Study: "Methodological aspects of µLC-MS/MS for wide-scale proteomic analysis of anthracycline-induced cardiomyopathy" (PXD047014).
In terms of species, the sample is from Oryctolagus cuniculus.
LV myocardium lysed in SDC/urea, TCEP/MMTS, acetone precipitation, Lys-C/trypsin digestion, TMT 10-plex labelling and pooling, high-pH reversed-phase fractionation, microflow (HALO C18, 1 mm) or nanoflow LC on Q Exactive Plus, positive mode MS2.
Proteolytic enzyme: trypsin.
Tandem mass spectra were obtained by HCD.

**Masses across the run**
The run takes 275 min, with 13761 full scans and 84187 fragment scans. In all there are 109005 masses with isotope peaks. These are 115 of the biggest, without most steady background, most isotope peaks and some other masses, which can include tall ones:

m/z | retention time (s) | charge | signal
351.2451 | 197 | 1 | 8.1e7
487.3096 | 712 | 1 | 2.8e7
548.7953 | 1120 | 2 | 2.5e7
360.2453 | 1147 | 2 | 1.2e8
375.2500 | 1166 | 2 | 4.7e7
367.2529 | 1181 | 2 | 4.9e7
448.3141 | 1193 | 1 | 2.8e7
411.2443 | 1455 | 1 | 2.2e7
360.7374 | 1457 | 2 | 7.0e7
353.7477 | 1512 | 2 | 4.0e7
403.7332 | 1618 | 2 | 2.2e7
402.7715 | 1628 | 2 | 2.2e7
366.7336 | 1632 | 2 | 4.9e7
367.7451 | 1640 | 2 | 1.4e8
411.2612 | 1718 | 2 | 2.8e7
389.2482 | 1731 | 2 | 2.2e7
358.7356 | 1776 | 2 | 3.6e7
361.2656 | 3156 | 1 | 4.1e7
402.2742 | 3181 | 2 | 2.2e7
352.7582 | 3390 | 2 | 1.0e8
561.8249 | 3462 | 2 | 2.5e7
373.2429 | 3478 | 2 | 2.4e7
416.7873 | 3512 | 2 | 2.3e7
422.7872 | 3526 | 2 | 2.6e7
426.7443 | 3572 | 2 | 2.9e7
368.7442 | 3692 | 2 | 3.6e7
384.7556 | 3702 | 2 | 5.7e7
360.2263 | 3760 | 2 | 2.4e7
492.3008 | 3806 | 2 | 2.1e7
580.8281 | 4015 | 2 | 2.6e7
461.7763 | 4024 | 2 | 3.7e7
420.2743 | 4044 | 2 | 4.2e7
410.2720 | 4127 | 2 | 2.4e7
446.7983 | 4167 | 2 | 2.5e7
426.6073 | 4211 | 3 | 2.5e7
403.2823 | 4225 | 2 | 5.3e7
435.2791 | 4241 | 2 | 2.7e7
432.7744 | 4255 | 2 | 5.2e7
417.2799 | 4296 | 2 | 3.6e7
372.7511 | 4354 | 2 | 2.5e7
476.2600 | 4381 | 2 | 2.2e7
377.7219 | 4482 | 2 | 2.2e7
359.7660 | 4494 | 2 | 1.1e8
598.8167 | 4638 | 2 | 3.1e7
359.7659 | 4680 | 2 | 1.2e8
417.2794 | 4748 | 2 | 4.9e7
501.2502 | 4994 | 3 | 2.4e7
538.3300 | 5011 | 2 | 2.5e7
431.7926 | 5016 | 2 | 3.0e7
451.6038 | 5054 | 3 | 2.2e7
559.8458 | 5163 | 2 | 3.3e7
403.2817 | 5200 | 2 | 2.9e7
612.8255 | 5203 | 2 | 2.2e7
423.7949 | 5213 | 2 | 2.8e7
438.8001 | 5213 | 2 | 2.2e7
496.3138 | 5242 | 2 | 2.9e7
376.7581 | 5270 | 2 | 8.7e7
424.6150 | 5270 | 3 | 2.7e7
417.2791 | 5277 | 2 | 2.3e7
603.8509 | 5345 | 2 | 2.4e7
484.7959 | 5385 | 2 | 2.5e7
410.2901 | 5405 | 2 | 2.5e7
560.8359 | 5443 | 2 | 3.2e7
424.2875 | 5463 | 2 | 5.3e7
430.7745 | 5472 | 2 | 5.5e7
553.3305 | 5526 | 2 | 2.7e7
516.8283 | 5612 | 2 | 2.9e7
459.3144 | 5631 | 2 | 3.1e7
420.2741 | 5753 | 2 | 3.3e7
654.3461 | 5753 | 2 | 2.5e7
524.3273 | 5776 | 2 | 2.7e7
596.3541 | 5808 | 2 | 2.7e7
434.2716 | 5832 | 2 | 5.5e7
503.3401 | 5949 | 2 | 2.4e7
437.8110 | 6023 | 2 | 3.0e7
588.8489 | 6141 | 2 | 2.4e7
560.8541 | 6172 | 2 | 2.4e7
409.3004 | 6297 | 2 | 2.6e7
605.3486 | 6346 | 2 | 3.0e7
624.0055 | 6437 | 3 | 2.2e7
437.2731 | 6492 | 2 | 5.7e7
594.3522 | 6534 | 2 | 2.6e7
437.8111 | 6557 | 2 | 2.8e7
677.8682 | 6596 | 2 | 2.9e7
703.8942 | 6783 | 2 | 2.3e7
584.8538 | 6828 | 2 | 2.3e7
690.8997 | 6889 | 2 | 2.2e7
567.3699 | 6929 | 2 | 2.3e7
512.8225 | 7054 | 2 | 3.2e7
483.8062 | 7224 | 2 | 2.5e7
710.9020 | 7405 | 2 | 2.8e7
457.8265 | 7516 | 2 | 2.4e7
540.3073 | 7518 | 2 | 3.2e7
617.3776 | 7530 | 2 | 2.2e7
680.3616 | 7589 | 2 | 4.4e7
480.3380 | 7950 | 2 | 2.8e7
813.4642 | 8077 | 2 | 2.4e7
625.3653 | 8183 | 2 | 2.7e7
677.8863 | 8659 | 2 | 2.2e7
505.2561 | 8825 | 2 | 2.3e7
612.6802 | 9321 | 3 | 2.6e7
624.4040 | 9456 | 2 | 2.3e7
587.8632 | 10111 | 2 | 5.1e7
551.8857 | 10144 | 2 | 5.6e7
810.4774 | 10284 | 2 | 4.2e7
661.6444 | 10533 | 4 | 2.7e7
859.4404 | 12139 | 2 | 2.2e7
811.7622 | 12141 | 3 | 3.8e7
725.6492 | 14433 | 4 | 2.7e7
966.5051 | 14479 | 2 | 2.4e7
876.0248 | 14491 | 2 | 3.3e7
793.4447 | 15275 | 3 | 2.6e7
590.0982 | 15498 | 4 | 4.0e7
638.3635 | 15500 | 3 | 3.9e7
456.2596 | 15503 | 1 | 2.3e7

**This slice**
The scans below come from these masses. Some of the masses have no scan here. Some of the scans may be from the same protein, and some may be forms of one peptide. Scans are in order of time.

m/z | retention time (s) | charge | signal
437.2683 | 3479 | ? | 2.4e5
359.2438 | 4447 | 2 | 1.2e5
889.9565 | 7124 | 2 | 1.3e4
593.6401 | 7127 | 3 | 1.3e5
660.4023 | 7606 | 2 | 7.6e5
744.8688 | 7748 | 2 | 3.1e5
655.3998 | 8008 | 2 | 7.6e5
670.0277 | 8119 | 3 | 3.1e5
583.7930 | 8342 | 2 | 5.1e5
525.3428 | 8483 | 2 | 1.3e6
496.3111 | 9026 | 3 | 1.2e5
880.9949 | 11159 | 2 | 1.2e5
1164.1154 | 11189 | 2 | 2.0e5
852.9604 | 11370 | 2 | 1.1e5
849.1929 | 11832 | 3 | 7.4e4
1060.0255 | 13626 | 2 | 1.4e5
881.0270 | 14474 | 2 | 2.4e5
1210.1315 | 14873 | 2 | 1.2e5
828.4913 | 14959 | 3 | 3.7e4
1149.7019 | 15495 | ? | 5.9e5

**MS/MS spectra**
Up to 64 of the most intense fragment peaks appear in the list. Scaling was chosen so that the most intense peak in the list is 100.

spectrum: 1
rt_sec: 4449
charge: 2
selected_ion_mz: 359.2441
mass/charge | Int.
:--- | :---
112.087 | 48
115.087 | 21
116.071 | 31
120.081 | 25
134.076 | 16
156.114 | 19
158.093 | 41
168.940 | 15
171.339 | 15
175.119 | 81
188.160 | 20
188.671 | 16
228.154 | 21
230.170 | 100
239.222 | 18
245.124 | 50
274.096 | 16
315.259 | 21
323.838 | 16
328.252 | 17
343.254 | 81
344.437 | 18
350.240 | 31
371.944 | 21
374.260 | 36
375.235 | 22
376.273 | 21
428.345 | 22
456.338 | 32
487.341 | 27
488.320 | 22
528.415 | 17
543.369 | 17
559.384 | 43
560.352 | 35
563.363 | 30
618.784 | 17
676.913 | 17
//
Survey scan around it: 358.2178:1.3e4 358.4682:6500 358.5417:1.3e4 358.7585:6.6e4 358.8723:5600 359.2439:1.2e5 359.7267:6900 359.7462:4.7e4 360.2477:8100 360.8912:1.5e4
Assignment: none found

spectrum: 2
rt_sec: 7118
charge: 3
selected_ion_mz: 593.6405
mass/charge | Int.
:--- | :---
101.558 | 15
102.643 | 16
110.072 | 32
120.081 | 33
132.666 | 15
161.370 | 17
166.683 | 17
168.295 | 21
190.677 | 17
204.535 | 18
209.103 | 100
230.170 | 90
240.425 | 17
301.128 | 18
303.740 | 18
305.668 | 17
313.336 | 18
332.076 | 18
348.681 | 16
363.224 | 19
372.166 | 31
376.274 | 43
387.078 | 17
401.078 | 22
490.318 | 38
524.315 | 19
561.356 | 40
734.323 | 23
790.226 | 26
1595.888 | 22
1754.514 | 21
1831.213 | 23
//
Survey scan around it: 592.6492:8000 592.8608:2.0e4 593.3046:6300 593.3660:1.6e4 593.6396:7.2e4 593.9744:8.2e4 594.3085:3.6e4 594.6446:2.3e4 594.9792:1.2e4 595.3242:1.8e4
Assignment: AHYGGFTLQNEANK[TMT6plex]
Estimated confidence: 90%
From: Fibrinogen beta chain (FGB, G1T0W8)
Fragment assignments:
- 209.10: b2
- 230.17: tag ion
- 376.27: y1
- 561.36: y3
- 490.32: y2
- 120.08: imm F
- 110.07: imm H
- 372.17: b3
- 734.32: b7

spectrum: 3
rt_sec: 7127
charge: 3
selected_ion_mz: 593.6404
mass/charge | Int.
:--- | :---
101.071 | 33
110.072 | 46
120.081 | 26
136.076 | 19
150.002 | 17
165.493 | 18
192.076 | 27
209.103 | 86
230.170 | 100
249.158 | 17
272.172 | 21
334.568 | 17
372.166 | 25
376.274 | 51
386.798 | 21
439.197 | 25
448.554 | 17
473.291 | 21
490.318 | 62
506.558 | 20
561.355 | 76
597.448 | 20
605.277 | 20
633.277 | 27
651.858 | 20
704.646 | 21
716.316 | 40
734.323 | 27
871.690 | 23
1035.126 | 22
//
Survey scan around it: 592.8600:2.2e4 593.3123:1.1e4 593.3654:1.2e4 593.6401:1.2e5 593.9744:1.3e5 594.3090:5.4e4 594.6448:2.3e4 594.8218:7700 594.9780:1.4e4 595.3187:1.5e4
The same precursor as scan 2 and at about the same time. Recurring here: scan 2's b2, b3, b7, y1, y2 and y3.
Assignment: AHYGGFTLQNEANK[TMT6plex]
Estimated confidence: 99%
From: Fibrinogen beta chain (FGB, G1T0W8)
Fragment assignments:
- 230.17: tag ion
- 209.10: b2
- 561.36: y3
- 490.32: y2
- 376.27: y1
- 110.07: imm H
- 716.32: b7-H2O
- 101.07: imm Q
- 734.32: b7
- 633.28: b6
- 120.08: imm F
- 372.17: b3
- 473.29: y2-NH3
- 136.08: imm Y

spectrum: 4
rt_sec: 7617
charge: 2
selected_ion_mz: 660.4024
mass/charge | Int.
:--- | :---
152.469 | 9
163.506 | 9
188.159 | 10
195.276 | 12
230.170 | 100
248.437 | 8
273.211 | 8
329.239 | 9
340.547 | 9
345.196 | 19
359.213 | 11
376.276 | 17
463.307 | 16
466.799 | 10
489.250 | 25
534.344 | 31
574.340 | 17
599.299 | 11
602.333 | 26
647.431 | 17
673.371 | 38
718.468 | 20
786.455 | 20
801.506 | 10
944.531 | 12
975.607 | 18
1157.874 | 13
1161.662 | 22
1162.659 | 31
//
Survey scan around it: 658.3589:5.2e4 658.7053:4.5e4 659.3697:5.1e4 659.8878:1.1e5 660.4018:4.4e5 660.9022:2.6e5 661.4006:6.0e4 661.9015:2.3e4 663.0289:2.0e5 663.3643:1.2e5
Assignment: [TMT6plex]-DGSIAIASK[TMT6plex]
Estimated confidence: 90%
Fragment assignments:
- 230.17: tag ion
- 673.37: b5
- 534.34: y3
- 602.33: b4
- 489.25: b3
- 786.46: b6
- 718.47: y5
- 345.20: b1
- 975.61: y8
- 574.34: a4
- 647.43: y4
- 376.28: y1
- 463.31: y2
- 944.53: b8

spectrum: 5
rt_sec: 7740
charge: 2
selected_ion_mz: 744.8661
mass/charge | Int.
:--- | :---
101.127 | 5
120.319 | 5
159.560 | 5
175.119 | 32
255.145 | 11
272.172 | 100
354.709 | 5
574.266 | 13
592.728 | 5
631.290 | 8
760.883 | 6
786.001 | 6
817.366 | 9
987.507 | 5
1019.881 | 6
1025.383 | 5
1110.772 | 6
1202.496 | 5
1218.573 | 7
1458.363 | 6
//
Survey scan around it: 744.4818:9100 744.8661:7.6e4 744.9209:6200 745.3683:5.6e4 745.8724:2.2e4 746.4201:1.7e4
Assignment: [TMT6plex]-DNDGWLTADPR
Estimated confidence: 99%
From: Fibrinogen beta chain (FGB, G1T0W8)
Fragment assignments:
- 272.17: y2
- 175.12: y1
- 574.27: b3
- 255.15: y2-NH3
- 817.37: b5
- 631.29: b4

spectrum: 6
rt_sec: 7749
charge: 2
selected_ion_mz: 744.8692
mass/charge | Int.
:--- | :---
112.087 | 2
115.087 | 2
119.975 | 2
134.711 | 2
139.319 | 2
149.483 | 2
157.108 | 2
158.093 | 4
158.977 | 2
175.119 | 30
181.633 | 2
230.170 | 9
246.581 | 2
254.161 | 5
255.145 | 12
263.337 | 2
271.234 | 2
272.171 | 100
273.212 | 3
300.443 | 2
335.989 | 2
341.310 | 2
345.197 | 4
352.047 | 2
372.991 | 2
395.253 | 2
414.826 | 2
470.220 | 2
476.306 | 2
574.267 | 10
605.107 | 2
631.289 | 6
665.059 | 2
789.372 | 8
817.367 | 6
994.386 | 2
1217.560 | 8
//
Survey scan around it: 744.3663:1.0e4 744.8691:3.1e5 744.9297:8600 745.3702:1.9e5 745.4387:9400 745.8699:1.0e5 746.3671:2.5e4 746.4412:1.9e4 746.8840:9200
The same precursor as scan 5 and at about the same time. The peaks in common include scan 5's b3, b4, b5, y1 and y2.
Assignment: [TMT6plex]-DNDGWLTADPR
Estimated confidence: 99%
From: Fibrinogen beta chain (FGB, G1T0W8)
Fragment assignments:
- 272.17: y2
- 175.12: y1
- 255.15: y2-NH3
- 574.27: b3
- 230.17: tag ion
- 1217.56: b9
- 789.37: a5
- 631.29: b4
- 817.37: b5
- 254.16: y2-H2O
- 158.09: y1-NH3
- 345.20: b1
- 112.09: imm R-NH3
- 157.11: y1-H2O

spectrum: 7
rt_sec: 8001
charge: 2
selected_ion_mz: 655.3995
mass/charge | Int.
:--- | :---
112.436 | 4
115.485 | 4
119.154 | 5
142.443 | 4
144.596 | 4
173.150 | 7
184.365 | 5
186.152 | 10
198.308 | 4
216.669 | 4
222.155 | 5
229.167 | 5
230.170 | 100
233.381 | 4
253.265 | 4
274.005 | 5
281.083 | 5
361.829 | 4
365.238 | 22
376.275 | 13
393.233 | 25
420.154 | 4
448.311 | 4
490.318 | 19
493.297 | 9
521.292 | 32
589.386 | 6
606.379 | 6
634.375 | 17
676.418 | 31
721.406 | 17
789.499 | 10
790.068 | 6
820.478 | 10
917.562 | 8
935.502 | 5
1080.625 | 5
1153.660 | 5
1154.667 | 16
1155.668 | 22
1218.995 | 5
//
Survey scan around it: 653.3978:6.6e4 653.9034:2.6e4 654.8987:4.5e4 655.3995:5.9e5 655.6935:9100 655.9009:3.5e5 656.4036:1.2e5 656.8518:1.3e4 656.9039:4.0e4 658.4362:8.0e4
Assignment: [TMT6plex]-YQISVNK[TMT6plex]
Estimated confidence: 99%
From: Fibrinogen beta chain (FGB, G1T0W8)
Fragment assignments:
- 230.17: tag ion
- 521.29: b2
- 676.42: y4
- 393.23: b1
- 365.24: a1
- 490.32: y2
- 721.41: b4
- 634.38: b3
- 376.28: y1
- 789.50: y5
- 820.48: b5
- 493.30: a2
- 917.56: y6
- 606.38: a3
- 589.39: y3

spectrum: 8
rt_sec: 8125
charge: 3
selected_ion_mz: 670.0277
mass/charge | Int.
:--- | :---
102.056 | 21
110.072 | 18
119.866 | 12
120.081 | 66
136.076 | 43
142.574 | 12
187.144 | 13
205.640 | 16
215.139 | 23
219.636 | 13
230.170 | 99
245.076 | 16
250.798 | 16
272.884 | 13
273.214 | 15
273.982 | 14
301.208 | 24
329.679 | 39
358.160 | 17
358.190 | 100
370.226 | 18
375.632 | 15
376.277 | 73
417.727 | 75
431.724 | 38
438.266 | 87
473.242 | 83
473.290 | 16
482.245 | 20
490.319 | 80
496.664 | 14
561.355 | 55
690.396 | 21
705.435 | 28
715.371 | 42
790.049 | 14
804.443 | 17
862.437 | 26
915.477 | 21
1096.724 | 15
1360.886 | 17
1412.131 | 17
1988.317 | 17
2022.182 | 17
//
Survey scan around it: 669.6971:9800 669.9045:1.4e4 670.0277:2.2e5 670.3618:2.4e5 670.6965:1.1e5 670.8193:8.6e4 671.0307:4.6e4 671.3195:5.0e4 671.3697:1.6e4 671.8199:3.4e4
Relative to scan 2, this peptide measures about 229.16 Da heavier. Recurring here: that scan's y1, y2 and y3. Shifted by that mass: scan 2's b2 to 438.27.
Assignment: [TMT6plex]-AHYGGFTLQNEANK[TMT6plex]
Estimated confidence: 99%
From: Fibrinogen beta chain (FGB, G1T0W8)
Fragment assignments:
- 358.19: b5++
- 230.17: tag ion
- 438.27: b2
- 473.24: b7-H2O++
- 490.32: y2
- 376.28: y1
- 120.08: imm F
- 561.36: y3
- 136.08: imm Y
- 715.37: b5
- 329.68: b4++
- 431.72: b6++
- 862.44: b6
- 301.21: b1
- 215.14: int(TL)
- 915.48: y6-NH3
- 102.06: imm E
- 690.40: y4
- 482.25: b7++
- 110.07: imm H
- 804.44: y5
- 473.29: y2-NH3
- 273.21: a1
- 219.64: b2++
- 187.14: int(TL-CO)

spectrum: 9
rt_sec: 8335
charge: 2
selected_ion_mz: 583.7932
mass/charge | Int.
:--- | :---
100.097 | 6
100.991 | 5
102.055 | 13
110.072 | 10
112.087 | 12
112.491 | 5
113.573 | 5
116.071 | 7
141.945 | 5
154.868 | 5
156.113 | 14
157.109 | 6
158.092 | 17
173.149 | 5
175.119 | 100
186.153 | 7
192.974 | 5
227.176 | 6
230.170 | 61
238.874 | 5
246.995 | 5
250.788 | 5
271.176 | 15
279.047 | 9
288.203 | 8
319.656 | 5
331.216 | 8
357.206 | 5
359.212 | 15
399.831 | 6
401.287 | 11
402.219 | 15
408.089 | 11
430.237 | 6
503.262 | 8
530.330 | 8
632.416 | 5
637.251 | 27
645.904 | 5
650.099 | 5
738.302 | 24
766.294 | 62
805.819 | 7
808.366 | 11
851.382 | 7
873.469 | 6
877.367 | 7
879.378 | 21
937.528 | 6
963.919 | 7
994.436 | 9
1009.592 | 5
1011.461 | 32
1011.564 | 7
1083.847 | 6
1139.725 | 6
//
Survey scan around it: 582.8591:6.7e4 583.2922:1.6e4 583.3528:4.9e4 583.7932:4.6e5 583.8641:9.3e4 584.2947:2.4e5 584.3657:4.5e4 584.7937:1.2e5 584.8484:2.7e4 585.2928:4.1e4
Assignment: [TMT6plex]-EC[Methylthio]EEIIR
Estimated confidence: 95%
From: Fibrinogen beta chain (FGB, G1T0W8)
Fragment assignments:
- 175.12: y1
- 766.29: b4
- 230.17: tag ion
- 637.25: b3
- 738.30: a4
- 879.38: b5
- 158.09: y1-NH3
- 271.18: y2-NH3
- 359.21: b1
- 102.06: imm E
- 112.09: imm R-NH3
- 408.09: int(C[Methylthio]EE)
- 401.29: y3
- 808.37: y6
- 279.05: int(C[Methylthio]E)
- 530.33: y4
- 288.20: y2
- 331.22: a1
- 851.38: a5
- 227.18: int(II)
- 157.11: y1-H2O

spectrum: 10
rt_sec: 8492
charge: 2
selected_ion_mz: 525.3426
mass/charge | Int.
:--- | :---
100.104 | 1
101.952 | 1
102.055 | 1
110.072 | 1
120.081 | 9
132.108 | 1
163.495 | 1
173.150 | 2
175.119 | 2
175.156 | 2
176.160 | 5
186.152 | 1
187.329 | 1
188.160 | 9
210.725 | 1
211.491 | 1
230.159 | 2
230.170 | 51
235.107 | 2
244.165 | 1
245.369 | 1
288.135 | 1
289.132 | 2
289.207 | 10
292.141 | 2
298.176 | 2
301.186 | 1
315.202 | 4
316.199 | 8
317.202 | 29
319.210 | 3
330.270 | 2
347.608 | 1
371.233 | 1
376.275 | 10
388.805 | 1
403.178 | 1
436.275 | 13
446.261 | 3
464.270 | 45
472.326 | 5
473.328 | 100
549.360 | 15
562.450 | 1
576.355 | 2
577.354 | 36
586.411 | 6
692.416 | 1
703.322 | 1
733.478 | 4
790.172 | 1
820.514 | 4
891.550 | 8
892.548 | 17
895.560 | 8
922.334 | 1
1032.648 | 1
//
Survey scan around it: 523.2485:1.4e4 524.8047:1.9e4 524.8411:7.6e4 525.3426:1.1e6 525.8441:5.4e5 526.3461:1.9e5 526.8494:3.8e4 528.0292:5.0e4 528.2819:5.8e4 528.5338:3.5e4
Assignment: unidentified

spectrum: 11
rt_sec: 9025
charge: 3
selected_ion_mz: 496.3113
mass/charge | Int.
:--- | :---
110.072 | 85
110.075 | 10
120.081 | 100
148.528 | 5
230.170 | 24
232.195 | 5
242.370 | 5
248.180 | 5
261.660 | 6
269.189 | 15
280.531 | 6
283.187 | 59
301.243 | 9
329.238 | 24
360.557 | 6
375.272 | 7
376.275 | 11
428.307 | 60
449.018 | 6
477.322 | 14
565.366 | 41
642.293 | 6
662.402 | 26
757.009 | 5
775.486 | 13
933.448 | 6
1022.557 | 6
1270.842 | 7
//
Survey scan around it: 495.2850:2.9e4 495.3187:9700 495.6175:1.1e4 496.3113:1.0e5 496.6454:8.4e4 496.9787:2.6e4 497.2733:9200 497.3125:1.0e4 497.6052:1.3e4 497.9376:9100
Assignment: [TMT6plex]-VVHFLGQTK[TMT6plex]
Estimated confidence: 99%
From: Glycogenin-1 (GYG1, P13280)
Fragment assignments:
- 120.08: imm F
- 110.07: imm H
- 428.31: b2
- 283.19: b3++
- 565.37: b3
- 662.40: y4
- 230.17: tag ion
- 329.24: b1
- 477.32: y2
- 775.49: y5
- 376.28: y1
- 301.24: a1

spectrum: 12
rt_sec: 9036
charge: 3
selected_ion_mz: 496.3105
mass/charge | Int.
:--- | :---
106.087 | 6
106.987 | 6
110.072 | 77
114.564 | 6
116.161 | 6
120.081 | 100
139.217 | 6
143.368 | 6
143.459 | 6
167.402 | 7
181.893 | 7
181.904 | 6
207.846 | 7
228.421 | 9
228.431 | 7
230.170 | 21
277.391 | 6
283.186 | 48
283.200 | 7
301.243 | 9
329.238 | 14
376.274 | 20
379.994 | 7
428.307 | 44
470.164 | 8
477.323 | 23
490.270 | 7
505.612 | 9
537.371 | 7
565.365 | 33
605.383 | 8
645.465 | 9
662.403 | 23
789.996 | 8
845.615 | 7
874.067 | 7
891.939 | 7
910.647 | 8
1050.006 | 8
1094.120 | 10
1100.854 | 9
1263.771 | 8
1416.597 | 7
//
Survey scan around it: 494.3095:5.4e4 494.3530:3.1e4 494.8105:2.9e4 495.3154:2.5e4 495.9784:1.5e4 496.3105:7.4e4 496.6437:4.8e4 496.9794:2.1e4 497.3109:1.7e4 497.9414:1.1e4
Same precursor as scan 11 and at about the same time. Shared peaks include that scan's b1, b2, b3, b3++, y1, y2 and y4.
Assignment: [TMT6plex]-VVHFLGQTK[TMT6plex]
Estimated confidence: 99%
From: Glycogenin-1 (GYG1, P13280)
Fragment assignments:
- 120.08: imm F
- 110.07: imm H
- 283.19: b3++
- 428.31: b2
- 565.37: b3
- 662.40: y4
- 477.32: y2
- 230.17: tag ion
- 376.27: y1
- 329.24: b1
- 301.24: a1
- 605.38: y3
- 537.37: a3

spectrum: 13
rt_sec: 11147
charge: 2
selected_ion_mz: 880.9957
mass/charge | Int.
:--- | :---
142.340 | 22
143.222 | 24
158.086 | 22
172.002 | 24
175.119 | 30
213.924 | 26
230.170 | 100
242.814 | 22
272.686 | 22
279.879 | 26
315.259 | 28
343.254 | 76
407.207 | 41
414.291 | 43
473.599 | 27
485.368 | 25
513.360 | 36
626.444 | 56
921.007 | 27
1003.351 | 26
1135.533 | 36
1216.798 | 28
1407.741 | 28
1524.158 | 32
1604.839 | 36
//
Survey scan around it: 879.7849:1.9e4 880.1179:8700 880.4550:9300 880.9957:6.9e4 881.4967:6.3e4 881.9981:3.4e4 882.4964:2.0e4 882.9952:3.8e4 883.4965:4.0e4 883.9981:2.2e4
Assignment: [TMT6plex]-LAVLTTPQVSDTMR
Estimated confidence: 90%
From: Glycogenin-1 (GYG1, P13280)
Fragment assignments:
- 230.17: tag ion
- 343.25: b1
- 626.44: b4
- 414.29: b2
- 407.21: y3
- 513.36: b3
- 1135.53: y10
- 175.12: y1
- 315.26: a1
- 485.37: a3

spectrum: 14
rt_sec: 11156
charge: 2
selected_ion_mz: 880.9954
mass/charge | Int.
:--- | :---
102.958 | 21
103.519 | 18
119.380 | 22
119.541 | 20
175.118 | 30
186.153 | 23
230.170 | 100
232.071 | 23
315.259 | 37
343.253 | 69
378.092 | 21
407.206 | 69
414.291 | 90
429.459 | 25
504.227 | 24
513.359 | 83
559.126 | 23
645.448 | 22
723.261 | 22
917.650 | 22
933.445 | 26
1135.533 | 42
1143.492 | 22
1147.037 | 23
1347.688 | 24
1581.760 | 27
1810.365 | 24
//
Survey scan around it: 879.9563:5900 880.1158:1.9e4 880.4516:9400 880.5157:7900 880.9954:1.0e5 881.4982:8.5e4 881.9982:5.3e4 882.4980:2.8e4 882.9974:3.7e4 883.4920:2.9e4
The same precursor as scan 13 and at about the same time. The peaks in common include scan 13's b1, b2, b3, y1, y3 and y10.
Assignment: [TMT6plex]-LAVLTTPQVSDTMR
Estimated confidence: 99%
From: Glycogenin-1 (GYG1, P13280)
Fragment assignments:
- 230.17: tag ion
- 414.29: b2
- 513.36: b3
- 343.25: b1
- 407.21: y3
- 1135.53: y10
- 315.26: a1
- 175.12: y1
- 933.45: y8
- 1347.69: y12
- 504.23: y4-H2O

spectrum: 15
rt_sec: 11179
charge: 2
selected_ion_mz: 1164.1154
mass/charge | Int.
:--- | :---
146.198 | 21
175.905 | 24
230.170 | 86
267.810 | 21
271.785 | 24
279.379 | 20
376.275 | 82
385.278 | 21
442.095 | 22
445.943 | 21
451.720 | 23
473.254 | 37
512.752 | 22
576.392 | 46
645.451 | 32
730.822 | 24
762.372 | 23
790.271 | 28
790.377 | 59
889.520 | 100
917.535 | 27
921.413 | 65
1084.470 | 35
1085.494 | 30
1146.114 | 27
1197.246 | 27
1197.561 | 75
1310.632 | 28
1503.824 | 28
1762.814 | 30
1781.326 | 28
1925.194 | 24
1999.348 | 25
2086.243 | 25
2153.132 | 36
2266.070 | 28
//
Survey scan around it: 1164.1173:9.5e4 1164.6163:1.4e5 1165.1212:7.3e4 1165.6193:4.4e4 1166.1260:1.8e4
Assignment: [TMT6plex]-GGETSEMYLIQPESSIK[TMT6plex]
Estimated confidence: 99%
From: Fibrinogen beta chain (FGB, G1T0W8)
Fragment assignments:
- 889.52: y6
- 230.17: tag ion
- 376.28: y1
- 1197.56: b9
- 921.41: b7
- 790.38: b6
- 576.39: y3
- 473.25: b3
- 1084.47: b8
- 1310.63: b10

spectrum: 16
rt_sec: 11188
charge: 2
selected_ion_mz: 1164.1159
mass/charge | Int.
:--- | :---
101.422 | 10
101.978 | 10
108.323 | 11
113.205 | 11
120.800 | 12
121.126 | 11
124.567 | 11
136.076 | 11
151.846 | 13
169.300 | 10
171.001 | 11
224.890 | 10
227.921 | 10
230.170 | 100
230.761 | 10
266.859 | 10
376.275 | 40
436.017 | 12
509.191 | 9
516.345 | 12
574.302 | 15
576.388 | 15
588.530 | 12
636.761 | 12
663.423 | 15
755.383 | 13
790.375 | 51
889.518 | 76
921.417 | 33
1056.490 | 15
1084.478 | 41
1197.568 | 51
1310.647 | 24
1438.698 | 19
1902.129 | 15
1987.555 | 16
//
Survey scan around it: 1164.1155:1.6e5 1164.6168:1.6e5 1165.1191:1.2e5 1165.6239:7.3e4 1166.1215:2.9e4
Same precursor as scan 15 and at about the same time. Shared peaks include that scan's b6, b7, b8, b9, b10, y1, y3 and y6.
Assignment: [TMT6plex]-GGETSEMYLIQPESSIK[TMT6plex]
Estimated confidence: 99%
From: Fibrinogen beta chain (FGB, G1T0W8)
Fragment assignments:
- 230.17: tag ion
- 889.52: y6
- 790.38: b6
- 1197.57: b9
- 1084.48: b8
- 376.28: y1
- 921.42: b7
- 1310.65: b10
- 1438.70: b11
- 576.39: y3
- 663.42: y4
- 574.30: b4
- 1056.49: a8
- 136.08: imm Y

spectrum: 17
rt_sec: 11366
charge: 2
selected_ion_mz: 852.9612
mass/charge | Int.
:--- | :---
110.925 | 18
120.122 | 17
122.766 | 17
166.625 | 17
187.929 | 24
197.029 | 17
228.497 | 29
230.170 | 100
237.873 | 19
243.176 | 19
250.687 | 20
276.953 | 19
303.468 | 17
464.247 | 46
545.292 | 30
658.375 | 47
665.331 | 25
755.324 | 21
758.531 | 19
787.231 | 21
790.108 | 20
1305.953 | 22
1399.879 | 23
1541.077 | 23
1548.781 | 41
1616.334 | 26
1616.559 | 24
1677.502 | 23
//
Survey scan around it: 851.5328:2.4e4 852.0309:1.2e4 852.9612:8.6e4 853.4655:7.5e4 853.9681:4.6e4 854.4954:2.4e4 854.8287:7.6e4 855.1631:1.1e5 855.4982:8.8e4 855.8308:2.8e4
Assignment: [TMT6plex]-WELLQQVDTSTR
Estimated confidence: 80%
From: Keratin, type II cytoskeletal 1 (KRT1, P04264, Homo sapiens) (or a close relative), a common contaminant, if the peptide is right
Fragment assignments:
- 230.17: tag ion
- 658.38: b3
- 464.25: y4
- 545.29: b2

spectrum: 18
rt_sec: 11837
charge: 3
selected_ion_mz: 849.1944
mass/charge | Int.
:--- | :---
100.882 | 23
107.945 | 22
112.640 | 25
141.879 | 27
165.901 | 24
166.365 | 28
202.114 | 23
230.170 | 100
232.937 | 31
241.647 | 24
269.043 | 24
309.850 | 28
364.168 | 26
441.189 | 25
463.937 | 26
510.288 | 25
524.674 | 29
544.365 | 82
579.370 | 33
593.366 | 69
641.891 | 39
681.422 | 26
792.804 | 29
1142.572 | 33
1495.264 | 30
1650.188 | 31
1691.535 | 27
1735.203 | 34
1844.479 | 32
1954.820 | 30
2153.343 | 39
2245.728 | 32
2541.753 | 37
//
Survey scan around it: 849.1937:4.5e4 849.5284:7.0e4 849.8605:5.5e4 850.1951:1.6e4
Assignment: unidentified

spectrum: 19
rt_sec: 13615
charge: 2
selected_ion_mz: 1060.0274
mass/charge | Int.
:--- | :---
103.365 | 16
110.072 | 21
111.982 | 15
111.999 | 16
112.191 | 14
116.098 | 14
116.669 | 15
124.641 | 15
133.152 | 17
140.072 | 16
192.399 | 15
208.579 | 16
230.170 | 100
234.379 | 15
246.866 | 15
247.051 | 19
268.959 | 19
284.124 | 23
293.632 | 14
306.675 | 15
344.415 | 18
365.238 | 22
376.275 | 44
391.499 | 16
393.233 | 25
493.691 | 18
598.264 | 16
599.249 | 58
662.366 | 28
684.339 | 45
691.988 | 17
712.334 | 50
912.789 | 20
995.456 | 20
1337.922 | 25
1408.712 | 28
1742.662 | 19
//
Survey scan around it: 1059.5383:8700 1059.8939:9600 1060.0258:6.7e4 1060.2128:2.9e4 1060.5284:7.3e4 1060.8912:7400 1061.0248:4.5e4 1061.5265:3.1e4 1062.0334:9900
Assignment: [TMT6plex]-YC[Methylthio]GLPGEYWLGNDK[TMT6plex]
Estimated confidence: 90%
From: Fibrinogen beta chain (FGB, G1T0W8)
Fragment assignments:
- 230.17: tag ion
- 599.25: b3
- 712.33: b4
- 684.34: a4
- 376.28: y1
- 662.37: y4
- 393.23: b1
- 284.12: int(PGE)
- 365.24: a1
- 995.46: b7

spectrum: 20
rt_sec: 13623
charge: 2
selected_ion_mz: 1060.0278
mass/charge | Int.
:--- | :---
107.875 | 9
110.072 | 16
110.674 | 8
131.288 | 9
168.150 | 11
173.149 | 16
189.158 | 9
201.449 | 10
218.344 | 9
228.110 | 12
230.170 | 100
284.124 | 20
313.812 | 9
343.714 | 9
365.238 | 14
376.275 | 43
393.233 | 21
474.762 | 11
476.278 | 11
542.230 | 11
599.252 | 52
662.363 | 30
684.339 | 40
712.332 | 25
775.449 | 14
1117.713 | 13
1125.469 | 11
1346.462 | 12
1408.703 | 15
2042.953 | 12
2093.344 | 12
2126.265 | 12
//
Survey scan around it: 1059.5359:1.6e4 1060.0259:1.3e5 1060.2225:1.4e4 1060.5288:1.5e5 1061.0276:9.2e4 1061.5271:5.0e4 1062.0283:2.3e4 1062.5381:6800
The same precursor as scan 19 and at about the same time. Shared peaks include that scan's b1, b3, b4, y1 and y4.
Assignment: [TMT6plex]-YC[Methylthio]GLPGEYWLGNDK[TMT6plex]
Estimated confidence: 99%
From: Fibrinogen beta chain (FGB, G1T0W8)
Fragment assignments:
- 230.17: tag ion
- 599.25: b3
- 376.28: y1
- 684.34: a4
- 662.36: y4
- 712.33: b4
- 393.23: b1
- 284.12: int(PGE)
- 775.45: y5
- 365.24: a1
- 542.23: b2

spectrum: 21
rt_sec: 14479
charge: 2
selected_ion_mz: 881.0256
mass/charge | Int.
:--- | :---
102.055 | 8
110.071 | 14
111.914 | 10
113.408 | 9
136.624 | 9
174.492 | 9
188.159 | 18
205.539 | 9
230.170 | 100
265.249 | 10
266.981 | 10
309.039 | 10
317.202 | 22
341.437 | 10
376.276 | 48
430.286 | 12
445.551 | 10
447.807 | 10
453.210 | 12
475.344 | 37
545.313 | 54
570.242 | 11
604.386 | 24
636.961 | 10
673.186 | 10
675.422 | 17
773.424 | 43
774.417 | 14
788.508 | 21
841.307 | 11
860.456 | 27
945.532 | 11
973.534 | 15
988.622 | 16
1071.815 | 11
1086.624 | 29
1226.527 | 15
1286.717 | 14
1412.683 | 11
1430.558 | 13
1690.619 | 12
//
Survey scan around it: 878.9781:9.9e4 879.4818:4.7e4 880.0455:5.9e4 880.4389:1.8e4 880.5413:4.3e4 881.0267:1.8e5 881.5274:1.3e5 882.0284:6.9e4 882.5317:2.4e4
Assignment: [TMT6plex]-SLDLDSIIAEVK[TMT6plex]
Estimated confidence: 99%
From: Keratin, type II cytoskeletal 1 (KRT1, P04264, Homo sapiens) (or a close relative), a common contaminant
Fragment assignments:
- 230.17: tag ion
- 545.31: b3
- 376.28: y1
- 773.42: b5
- 475.34: y2
- 1086.62: b8
- 860.46: b6
- 604.39: y3
- 317.20: b1
- 788.51: y5
- 675.42: y4
- 988.62: y7
- 973.53: b7
- 430.29: b2
- 102.06: imm E

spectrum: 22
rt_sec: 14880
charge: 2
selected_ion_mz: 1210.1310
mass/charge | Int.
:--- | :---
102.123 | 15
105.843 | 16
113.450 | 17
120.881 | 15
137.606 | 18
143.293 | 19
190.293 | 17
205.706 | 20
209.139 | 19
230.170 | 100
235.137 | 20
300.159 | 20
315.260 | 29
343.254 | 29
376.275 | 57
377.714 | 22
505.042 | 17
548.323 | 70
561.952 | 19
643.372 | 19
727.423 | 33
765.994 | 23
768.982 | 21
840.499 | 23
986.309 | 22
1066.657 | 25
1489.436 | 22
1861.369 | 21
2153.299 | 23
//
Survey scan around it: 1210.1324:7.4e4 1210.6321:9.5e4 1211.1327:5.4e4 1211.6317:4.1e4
Assignment: [TMT6plex]-IGPTELLIEMEDWN[Deamidated]GDK[TMT6plex]
Estimated confidence: 70%
From: Fibrinogen beta chain (FGB, G1T0W8), if the peptide is right
Fragment assignments:
- 230.17: tag ion
- 548.32: y3
- 376.28: y1
- 727.42: b5
- 315.26: a1
- 343.25: b1
- 1066.66: b8
- 840.50: b6

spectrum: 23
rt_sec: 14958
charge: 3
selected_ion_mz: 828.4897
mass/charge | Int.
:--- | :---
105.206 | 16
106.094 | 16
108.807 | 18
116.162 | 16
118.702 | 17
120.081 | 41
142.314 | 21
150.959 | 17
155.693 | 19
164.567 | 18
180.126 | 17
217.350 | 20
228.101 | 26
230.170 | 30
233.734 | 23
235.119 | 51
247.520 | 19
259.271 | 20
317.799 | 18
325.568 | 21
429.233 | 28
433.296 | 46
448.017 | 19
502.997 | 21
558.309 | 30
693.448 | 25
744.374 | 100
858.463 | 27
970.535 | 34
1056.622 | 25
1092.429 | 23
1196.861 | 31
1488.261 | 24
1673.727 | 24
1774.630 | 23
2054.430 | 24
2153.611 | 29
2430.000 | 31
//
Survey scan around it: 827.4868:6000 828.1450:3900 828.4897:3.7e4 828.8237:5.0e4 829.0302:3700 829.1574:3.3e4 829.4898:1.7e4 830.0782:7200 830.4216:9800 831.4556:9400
Assignment: [TMT6plex]-AAADADILIFVVPHQFIGK[TMT6plex]
Estimated confidence: 90%
From: Glycerol-3-phosphate dehydrogenase [NAD(+)], cytoplasmic (GPD1, P08507)
Fragment assignments:
- 744.37: b6
- 433.30: y2
- 120.08: imm F
- 970.54: b8
- 558.31: b4
- 230.17: tag ion
- 693.45: y4
- 180.13: y1-NH3++

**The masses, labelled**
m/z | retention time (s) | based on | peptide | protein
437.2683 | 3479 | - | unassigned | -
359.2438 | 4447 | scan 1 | unassigned | -
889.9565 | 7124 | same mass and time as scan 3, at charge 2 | AHYGGFTLQNEANK[TMT6plex] | FGB
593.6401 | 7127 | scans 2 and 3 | AHYGGFTLQNEANK[TMT6plex] | FGB
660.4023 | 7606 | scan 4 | [TMT6plex]-DGSIAIASK[TMT6plex] | -
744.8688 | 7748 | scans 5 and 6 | [TMT6plex]-DNDGWLTADPR | FGB
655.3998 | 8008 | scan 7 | [TMT6plex]-YQISVNK[TMT6plex] | FGB
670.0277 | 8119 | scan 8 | [TMT6plex]-AHYGGFTLQNEANK[TMT6plex] | FGB
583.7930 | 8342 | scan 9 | [TMT6plex]-EC[Methylthio]EEIIR | FGB
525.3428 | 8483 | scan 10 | unassigned | -
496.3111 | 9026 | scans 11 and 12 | [TMT6plex]-VVHFLGQTK[TMT6plex] | GYG1
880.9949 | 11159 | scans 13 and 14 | [TMT6plex]-LAVLTTPQVSDTMR | GYG1
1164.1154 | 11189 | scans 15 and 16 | [TMT6plex]-GGETSEMYLIQPESSIK[TMT6plex] | FGB
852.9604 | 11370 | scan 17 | [TMT6plex]-WELLQQVDTSTR (uncertain) | KRT1 of Homo sapiens (or a close relative), a contaminant, if the peptide is right
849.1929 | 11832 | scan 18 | unassigned | -
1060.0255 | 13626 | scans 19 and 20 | [TMT6plex]-YC[Methylthio]GLPGEYWLGNDK[TMT6plex] | FGB
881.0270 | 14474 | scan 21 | [TMT6plex]-SLDLDSIIAEVK[TMT6plex] | KRT1 of Homo sapiens (or a close relative), a contaminant
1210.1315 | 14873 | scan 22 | [TMT6plex]-IGPTELLIEMEDWN[Deamidated]GDK[TMT6plex] (uncertain) | FGB, if the peptide is right
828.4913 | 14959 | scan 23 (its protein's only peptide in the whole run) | [TMT6plex]-AAADADILIFVVPHQFIGK[TMT6plex] | GPD1 (rests on one peptide)
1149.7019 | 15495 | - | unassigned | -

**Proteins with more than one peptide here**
- Scans 2, 3, 5, 6, 7, 8, 9, 15, 16, 19 and 20: 6 peptides of Fibrinogen beta chain (FGB, G1T0W8). These scans cover residues 241-247, 249-265, 316-329, 355-375 and 412-422 of its 492 residues. Scan 22 may belong here too.
- Scans 11, 12, 13 and 14: 2 peptides of Glycogenin-1 (GYG1, P13280). These scans cover residues 35-48 and 210-218 of its 333 residues.